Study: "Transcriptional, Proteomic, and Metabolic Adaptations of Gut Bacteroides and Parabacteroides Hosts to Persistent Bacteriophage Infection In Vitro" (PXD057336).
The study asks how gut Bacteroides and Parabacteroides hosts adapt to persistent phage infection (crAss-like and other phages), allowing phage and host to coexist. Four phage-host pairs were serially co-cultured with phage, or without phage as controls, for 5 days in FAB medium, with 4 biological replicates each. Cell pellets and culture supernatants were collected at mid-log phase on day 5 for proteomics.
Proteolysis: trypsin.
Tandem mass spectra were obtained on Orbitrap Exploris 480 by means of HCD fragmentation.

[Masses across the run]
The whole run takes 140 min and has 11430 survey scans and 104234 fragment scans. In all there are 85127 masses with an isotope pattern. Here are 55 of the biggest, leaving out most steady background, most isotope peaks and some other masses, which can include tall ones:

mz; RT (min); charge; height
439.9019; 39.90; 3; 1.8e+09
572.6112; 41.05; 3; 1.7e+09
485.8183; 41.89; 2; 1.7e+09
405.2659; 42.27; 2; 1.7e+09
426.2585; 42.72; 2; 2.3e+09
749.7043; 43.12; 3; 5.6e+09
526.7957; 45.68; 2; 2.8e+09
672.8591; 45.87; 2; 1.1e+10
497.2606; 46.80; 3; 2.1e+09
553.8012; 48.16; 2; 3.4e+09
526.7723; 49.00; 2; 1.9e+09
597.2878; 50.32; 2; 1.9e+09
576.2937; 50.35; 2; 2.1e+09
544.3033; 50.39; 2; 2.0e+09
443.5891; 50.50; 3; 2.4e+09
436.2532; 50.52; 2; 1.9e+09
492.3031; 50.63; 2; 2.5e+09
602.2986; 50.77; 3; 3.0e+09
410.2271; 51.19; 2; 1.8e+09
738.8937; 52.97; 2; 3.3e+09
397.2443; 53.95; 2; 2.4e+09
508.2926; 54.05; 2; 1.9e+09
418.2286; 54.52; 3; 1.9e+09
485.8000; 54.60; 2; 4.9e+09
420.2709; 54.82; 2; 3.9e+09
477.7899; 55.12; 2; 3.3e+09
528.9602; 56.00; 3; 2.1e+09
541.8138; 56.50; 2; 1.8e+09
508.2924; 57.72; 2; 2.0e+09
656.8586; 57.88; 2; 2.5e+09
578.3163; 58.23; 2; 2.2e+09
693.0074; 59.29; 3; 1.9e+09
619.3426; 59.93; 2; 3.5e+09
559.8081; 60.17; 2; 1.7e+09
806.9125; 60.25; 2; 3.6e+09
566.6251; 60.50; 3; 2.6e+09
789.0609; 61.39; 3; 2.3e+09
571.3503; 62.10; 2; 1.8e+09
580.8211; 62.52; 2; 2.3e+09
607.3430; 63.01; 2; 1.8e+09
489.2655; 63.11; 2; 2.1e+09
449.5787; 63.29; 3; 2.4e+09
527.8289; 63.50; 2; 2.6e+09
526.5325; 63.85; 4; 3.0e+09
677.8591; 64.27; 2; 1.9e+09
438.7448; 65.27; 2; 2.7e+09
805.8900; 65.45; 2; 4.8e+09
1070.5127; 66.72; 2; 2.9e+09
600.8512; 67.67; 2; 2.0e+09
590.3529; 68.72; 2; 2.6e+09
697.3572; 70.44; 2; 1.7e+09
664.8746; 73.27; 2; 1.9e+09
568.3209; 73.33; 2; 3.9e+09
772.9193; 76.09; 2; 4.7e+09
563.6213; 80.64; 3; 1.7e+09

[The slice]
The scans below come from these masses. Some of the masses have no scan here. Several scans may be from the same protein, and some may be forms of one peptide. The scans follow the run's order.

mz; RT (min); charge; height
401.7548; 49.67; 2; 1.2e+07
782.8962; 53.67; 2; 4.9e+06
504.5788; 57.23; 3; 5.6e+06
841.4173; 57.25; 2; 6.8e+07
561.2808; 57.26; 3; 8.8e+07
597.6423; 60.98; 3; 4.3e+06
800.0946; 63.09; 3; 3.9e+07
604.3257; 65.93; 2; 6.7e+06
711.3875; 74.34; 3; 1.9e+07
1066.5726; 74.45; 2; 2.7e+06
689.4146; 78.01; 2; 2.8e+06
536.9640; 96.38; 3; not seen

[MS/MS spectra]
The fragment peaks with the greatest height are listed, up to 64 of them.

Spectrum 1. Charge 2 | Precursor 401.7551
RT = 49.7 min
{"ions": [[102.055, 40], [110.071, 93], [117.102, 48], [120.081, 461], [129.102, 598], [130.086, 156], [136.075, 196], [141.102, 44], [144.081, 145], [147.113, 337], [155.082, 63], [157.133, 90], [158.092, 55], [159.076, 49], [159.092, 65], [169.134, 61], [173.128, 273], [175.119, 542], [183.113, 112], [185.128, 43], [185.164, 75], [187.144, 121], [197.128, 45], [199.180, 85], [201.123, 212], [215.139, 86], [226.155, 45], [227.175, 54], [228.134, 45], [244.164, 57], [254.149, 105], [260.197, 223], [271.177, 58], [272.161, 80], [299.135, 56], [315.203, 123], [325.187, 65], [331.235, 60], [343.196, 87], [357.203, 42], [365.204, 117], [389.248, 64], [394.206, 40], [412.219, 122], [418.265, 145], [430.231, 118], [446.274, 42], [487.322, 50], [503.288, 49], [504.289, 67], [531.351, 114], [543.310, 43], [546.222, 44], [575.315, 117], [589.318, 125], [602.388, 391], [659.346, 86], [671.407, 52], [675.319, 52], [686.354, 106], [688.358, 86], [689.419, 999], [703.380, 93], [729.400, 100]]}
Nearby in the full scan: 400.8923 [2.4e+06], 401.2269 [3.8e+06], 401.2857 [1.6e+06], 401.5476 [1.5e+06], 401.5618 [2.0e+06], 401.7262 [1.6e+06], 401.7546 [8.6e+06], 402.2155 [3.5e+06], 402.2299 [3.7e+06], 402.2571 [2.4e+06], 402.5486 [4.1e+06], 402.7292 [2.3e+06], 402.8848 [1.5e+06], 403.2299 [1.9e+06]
Assignments: 689.419 y7, 129.102 y1-H2O, 602.388 y6, 147.113 y1, 173.128 a2, 260.197 y2, 201.123 b2, 130.086 y1-NH3, 418.265 y4, 531.351 y5, 183.113 b2-H2O, 254.149 b3-H2O, 343.196 int(AISA), 272.161 b3, 331.235 y3, 244.164 a3, 671.407 y7-H2O, 543.310 b6
Proposed peptide: ISAISAIK
Probability: 0.99

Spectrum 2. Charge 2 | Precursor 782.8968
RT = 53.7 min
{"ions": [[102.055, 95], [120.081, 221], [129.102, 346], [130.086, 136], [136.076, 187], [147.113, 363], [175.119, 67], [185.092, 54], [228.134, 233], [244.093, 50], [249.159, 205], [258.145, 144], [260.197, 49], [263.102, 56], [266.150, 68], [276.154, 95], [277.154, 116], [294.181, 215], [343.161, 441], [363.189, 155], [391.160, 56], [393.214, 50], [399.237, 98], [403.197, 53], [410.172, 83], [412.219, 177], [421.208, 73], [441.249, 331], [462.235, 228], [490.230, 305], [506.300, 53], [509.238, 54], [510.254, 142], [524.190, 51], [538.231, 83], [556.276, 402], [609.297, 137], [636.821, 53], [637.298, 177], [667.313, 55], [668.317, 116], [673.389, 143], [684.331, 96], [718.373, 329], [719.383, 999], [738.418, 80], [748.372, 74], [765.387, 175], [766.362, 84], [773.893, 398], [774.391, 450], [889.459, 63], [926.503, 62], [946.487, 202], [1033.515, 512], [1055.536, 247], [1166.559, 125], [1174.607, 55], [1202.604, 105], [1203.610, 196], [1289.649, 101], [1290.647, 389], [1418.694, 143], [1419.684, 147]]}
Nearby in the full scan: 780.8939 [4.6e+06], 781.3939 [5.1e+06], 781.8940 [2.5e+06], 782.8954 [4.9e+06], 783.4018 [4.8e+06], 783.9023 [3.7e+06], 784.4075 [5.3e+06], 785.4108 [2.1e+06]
Assignments: 774.391 prec-NH3++, 773.893 prec-H2O++, 147.113 y1, 129.102 y1-H2O, 718.373 y12++, 1055.536 b9, 120.081 immonium F, 363.189 y3, 258.145 y2-H2O, 1418.694 b12, 510.254 y4, 130.086 y1-NH3, 1166.559 y10, 1202.604 b10, 1289.649 b11, 399.237 b3, 102.055 a1, 276.154 y2, 738.418 b6, 926.503 b8, 1174.607 a10, 636.821 b11-NH3++
Proposed peptide: EIRPLETSEFSEK
Probability: 0.99

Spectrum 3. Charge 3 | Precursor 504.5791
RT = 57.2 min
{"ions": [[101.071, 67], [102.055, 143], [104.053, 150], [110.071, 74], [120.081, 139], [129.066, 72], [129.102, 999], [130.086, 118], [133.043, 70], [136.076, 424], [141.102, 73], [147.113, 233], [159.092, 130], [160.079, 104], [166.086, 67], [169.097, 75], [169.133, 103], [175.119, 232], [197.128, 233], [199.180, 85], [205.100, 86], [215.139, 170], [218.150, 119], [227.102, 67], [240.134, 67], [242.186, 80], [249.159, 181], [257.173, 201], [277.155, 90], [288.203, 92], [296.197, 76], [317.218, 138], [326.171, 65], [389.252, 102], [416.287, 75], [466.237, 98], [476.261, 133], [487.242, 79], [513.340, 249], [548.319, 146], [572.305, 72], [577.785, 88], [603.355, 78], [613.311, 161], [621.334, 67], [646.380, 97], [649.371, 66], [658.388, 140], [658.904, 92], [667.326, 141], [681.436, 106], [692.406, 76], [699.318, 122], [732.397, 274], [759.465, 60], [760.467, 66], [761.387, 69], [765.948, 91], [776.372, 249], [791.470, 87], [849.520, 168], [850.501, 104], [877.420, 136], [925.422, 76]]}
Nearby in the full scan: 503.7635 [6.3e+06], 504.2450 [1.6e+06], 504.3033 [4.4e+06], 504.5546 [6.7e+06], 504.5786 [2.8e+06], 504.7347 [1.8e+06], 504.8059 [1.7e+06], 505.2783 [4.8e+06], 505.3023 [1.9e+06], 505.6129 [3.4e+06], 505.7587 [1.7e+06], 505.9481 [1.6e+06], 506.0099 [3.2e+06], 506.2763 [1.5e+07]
Assignments: 136.076 immonium Y, 175.119 y1, 102.055 a1, 699.318 b6-NH3, 288.203 y2, 577.785 y9++, 925.422 y7
Proposed peptide: EEVTKEEDTYIR
Probability: 0.30
Next best: EEVTKEEDTYLR, probability 0.30; INEEEM(+15.99)KDAFLR with an M+1 precursor, probability 0.10

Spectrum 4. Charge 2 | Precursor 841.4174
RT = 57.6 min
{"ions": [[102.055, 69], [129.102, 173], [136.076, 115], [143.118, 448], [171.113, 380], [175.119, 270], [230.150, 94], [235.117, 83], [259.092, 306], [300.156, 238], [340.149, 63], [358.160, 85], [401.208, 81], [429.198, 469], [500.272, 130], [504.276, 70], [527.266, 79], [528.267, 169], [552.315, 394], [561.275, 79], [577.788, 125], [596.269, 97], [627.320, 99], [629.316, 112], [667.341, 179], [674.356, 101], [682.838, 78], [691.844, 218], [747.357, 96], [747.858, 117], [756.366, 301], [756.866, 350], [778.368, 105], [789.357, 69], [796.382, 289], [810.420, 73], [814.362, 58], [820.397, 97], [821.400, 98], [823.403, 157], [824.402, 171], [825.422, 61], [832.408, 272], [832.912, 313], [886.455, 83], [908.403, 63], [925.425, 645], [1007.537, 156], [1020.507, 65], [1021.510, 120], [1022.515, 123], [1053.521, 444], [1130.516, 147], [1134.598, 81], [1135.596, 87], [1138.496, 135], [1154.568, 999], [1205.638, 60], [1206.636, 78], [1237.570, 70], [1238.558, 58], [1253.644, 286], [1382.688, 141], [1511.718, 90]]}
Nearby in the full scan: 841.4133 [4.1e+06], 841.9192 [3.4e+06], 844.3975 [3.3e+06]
Assignments: 1154.568 y9, 925.425 y7, 429.198 b4, 143.118 a2, 1053.521 y8, 552.315 y4, 171.113 b2, 756.866 y12++ isotope, 832.912 prec-NH3++, 259.092 int(EE), 756.366 y12++, 796.382 y6, 1253.644 y10, 832.408 prec-H2O++, 175.119 y1, 300.156 b3, 691.844 y11++, 667.341 y5, 528.267 b5, 1130.516 b10, 1382.688 y11, 500.272 a5, 577.788 y9++, 747.858 y12-NH3++, 136.076 immonium Y, 629.316 b6, 778.368 y6-H2O, 627.320 y10++, 747.357 y12-H2O++, 230.150 int(TK), 1511.718 y12, 358.160 int(EEV), 886.455 b8, 527.266 y8++, 682.838 y11-H2O++, 102.055 immonium E, 908.403 y7-NH3, 340.149 int(EEV-H2O)
Proposed peptide: GLEEVTKEEDTYLR
Probability: 0.35
Next best: GIEEVTKEEDTYLR, probability 0.30; GIEEVTKEEDTYIR, probability 0.30

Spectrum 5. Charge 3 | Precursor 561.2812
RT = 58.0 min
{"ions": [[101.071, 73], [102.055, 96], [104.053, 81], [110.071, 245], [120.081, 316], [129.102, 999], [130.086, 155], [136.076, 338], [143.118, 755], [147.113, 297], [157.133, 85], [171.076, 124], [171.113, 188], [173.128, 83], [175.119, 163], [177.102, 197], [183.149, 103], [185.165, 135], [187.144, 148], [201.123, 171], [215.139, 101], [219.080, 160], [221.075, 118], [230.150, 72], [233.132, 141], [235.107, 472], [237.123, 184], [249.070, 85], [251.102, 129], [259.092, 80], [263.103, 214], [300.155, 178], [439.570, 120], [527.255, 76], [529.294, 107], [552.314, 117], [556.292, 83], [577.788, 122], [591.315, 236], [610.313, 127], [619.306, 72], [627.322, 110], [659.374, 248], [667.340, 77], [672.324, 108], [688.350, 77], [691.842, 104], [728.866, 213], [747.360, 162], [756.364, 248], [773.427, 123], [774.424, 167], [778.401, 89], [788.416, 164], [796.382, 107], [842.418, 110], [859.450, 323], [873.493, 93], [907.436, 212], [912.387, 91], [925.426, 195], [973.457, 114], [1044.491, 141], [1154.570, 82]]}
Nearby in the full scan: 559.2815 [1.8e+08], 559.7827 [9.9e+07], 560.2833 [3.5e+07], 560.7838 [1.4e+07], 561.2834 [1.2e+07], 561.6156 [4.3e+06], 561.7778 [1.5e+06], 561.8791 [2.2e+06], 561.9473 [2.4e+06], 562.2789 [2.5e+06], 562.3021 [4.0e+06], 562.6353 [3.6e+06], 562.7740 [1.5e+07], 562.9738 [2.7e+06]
Assignments: 143.118 a2, 136.076 immonium Y, 756.364 y12++, 925.426 y7, 171.113 b2, 300.155 b3, 175.119 y1, 747.360 y12-H2O++, 577.788 y9++, 552.314 y4, 627.322 y10++, 796.382 y6, 691.842 y11++, 102.055 immonium E, 1154.570 y9, 667.340 y5
Proposed peptide: GLEEVTKEEDTYLR
Probability: 0.35
Next best: GIEEVTKEEDTYLR, probability 0.30; GIEEVTKEEDTYIR, probability 0.30
Probably mixed in: KVLADLAMNHPEAFK, 3+, precursor 561.97. Ions: 147.113 y1, 591.315 y5, 842.418 y7, 973.457 y8, 1044.491 y9

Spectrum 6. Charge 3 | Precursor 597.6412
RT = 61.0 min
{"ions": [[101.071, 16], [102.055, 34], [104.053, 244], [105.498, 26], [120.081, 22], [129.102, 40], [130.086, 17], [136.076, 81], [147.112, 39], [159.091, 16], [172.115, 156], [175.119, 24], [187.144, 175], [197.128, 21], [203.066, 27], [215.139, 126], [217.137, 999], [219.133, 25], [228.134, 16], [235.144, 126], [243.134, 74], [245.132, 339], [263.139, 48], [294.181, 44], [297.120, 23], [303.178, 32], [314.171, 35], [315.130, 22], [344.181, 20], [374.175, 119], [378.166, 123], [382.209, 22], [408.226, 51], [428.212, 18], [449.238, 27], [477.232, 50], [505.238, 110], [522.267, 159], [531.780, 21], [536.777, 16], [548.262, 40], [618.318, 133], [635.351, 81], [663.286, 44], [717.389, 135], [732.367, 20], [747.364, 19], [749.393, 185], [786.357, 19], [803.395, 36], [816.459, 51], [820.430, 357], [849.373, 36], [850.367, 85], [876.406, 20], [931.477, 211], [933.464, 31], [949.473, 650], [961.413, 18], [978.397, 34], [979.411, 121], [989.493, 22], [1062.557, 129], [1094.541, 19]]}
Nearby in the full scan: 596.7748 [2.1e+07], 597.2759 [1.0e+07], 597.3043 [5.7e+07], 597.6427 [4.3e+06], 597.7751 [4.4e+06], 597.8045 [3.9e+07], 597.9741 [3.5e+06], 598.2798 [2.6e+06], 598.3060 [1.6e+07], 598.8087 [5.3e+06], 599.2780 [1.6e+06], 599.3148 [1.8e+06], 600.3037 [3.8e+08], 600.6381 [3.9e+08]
Assignments: 102.055 immonium E, 203.066 b2, 175.119 y1, 989.493 y9, 876.406 y8, 747.364 y7
Proposed peptide: SDSTALVKLEGVDTAER
Probability: 0.75
Probably mixed in: VYDVVISDGAR, 2+, precursor 597.31. Ions: 263.139 b2, 303.178 y3, 378.166 b3, 477.232 b4, 505.238 y5, 618.318 y6, 717.389 y7, 816.459 y8, 1094.541 y10

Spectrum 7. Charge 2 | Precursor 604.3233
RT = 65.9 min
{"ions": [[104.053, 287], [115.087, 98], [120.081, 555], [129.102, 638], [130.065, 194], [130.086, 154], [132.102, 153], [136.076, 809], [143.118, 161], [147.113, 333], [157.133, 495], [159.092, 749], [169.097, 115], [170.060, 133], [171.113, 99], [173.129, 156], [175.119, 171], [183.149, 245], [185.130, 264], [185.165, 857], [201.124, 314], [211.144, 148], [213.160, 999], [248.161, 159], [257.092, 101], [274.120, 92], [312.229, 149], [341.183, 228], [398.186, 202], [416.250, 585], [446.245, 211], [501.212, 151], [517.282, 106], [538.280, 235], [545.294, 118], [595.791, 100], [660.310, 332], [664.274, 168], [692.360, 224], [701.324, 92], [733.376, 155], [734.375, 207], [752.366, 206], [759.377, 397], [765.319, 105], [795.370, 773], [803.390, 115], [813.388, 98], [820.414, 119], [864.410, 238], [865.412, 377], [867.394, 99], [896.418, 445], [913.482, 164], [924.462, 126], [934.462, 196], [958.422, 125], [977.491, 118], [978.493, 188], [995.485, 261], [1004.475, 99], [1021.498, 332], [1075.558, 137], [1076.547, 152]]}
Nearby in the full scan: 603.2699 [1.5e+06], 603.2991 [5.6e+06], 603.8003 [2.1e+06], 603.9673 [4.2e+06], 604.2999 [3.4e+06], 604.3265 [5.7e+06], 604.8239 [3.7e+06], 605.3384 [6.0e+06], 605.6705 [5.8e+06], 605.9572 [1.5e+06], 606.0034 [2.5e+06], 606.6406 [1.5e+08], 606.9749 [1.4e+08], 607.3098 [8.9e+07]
Assignments: 213.160 b2, 185.165 a2, 136.076 immonium Y, 795.370 y6, 896.418 y7, 995.485 y8, 341.183 int(PDK), 398.186 y6++, 664.274 int(PDKC(+57.02)Y), 913.482 b8, 132.102 y1, 1076.547 b9, 501.212 int(PDKC(+57.02)), 312.229 b3
Proposed peptide: VLVTPDKC(+57.02)YI
Probability: 0.99

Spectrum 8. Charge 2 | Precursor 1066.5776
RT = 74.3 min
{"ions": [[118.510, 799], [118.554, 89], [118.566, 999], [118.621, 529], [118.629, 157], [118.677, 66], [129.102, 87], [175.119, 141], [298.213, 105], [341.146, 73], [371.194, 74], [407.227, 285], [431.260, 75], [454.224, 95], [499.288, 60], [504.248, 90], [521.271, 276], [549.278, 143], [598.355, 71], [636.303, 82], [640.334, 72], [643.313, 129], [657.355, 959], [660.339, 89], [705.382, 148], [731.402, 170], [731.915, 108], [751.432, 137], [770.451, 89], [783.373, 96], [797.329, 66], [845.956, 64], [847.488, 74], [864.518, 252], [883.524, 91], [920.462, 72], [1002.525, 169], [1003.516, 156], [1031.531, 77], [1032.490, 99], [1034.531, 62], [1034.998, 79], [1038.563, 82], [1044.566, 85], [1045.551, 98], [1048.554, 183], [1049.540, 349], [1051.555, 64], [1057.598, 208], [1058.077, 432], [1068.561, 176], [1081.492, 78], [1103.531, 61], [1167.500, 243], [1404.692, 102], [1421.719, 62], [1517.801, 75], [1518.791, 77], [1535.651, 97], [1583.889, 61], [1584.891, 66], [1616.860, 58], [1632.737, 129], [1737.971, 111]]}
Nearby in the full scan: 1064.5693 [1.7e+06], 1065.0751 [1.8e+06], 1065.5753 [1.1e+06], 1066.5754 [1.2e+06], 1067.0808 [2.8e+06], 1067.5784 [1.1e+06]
Assignments: 1058.077 prec-NH3++, 705.382 y5, 549.278 y4, 175.119 y1, 1404.692 y12-NH3, 1032.490 y8-NH3, 598.355 b7, 1584.891 b16 isotope, 1421.719 y12, 1103.531 y9-NH3, 1583.889 b16, 499.288 b6, 1616.860 y14-NH3
Proposed peptide: IGASAVVLSTIASQERPNYR
Probability: 0.90

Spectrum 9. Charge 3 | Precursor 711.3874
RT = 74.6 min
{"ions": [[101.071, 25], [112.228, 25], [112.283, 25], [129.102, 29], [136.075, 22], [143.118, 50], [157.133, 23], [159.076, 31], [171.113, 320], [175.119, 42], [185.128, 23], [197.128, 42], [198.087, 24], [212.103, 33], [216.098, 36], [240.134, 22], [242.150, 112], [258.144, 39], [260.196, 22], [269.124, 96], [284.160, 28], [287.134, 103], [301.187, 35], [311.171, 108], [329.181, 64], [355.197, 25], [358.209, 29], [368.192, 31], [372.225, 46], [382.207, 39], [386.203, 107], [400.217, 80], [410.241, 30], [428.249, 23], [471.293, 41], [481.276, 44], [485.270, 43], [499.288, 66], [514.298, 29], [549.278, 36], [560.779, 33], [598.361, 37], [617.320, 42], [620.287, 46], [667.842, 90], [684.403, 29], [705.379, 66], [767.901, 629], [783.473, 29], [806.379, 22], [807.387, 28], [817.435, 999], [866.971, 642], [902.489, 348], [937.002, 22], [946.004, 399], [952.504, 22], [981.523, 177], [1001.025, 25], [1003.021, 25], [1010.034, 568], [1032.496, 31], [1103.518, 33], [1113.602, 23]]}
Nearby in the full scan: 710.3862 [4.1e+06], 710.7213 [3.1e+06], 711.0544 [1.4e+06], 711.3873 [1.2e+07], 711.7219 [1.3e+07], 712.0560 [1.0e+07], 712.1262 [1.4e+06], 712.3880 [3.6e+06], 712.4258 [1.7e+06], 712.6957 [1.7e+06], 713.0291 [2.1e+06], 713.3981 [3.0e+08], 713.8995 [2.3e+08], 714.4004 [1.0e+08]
The same neutral mass as scan 8, at another charge and at about the same time. Recurring here: scan 8's b6, b7, y1, y4 and y5.
Assignments: 817.435 y14++, 866.971 y15++, 767.901 y13++, 1010.034 y19++, 946.004 y17++, 902.489 y16++, 171.113 b2, 981.523 y18++, 242.150 b3, 311.171 b4-H2O, 287.134 int(ASQ), 269.124 int(ASQ-H2O), 667.842 y11++, 400.217 b5, 499.288 b6, 705.379 y5, 329.181 b4, 143.118 a2, 372.225 a5, 481.276 b6-H2O, 175.119 y1, 617.320 y10++, 471.293 a6, 382.207 b5-H2O, 258.144 int(SAV), 598.361 b7, 549.278 y4, 216.098 int(SQ), 301.187 a4, 212.103 int(PN), 1103.518 y9-NH3, 560.779 y9++, 159.076 int(AS), 1001.025 y19-H2O++, 101.071 immonium Q, 198.087 int(SQ-H2O), 157.133 int(IA-CO), 185.128 int(IA), 136.075 immonium Y, 937.002 y17-H2O++, 240.134 int(SAV-H2O)
Proposed peptide: IGASAVVLSTIASQERPNYR
Probability: 0.99

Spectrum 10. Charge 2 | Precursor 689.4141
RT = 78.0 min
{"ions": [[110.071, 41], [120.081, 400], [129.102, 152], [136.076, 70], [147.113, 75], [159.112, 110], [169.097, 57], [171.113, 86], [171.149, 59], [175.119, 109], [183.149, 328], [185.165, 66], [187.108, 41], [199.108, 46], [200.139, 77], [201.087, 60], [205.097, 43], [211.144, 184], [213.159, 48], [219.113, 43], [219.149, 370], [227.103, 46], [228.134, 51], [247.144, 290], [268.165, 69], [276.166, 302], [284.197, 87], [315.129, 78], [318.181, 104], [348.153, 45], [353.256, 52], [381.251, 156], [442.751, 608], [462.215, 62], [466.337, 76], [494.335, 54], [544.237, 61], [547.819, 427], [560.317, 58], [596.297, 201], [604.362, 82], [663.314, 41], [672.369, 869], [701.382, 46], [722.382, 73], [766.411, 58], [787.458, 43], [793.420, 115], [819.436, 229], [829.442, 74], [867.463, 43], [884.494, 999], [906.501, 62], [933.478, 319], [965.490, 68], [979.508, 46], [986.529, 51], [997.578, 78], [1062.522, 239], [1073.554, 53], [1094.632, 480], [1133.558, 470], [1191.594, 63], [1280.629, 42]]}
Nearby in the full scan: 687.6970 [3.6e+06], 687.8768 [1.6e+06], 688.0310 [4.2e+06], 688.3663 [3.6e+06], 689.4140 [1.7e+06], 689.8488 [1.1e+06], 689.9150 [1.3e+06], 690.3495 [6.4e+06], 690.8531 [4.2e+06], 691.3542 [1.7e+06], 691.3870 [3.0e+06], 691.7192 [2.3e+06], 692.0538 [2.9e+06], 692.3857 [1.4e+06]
Assignments: 884.494 y7, 442.751 y7++, 1094.632 y9, 547.819 y9++, 381.251 b4, 175.119 y1, 284.197 b3, 171.113 b2, 604.362 y10++, 997.578 y8, 466.337 a5, 268.165 int(GLP), 560.317 y4, 494.335 b5, 353.256 a4, 867.463 y7-NH3
Proposed peptide: LGLPIPNIKQER
Probability: 0.99

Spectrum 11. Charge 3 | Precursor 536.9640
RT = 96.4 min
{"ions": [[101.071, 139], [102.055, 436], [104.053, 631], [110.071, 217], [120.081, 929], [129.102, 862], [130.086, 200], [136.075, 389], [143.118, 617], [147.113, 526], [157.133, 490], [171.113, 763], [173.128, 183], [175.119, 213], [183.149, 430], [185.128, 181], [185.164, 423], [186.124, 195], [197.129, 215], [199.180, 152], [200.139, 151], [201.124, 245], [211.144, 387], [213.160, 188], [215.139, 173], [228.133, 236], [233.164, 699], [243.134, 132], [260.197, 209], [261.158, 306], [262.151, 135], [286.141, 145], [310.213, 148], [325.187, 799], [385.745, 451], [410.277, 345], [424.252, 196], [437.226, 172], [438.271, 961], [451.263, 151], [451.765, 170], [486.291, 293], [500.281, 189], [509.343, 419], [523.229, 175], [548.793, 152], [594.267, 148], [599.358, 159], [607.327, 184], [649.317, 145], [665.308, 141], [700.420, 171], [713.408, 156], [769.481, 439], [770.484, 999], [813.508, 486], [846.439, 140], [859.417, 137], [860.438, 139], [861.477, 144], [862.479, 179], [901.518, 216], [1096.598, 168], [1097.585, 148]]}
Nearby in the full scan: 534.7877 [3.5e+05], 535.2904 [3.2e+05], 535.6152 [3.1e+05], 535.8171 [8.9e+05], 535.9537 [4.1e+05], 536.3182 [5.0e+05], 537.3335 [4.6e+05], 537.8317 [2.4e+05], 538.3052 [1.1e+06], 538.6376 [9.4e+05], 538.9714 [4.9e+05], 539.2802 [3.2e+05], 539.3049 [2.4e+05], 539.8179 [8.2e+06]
Assignments: -
Proposed peptide: no reliable match

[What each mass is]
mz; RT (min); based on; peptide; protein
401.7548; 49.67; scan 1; ISAISAIK; ptp
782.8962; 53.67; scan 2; EIRPLETSEFSEK; ptp
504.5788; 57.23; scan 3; EEVTKEEDTYIR (only a guess); purT, if the peptide is right
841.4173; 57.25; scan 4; GLEEVTKEEDTYLR (I or L uncertain); purT
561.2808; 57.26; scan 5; GLEEVTKEEDTYLR (I or L uncertain); purT
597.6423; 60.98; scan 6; SDSTALVKLEGVDTAER (uncertain); rimM, if the peptide is right
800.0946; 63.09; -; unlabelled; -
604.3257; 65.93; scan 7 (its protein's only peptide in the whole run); VLVTPDKC(+57.02)YI; N-acetylglucosaminyl-diphospho-decaprenol L-rhamnosyltransferase (A0A6N2UIX9) (rests on one peptide)
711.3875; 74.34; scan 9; IGASAVVLSTIASQERPNYR; purT
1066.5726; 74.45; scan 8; IGASAVVLSTIASQERPNYR; purT
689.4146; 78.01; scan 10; LGLPIPNIKQER; purT
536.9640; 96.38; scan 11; unlabelled; -

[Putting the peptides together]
- Scans 1 and 2: 2 peptides of Prolyl tri/tetrapeptidyl aminopeptidase (ptp, A0A6N2UQ20, Bacteroides intestinalis). These scans cover residues 33-53 of its 431 residues.
- Scans 4, 5, 8, 9 and 10: 3 peptides of Formate-dependent phosphoribosylglycinamide formyltransferase (purT, A0AAQ0LQ91, Bacteroides intestinalis). These scans cover residues 300-345 of its 388 residues. Scan 3 may belong here too.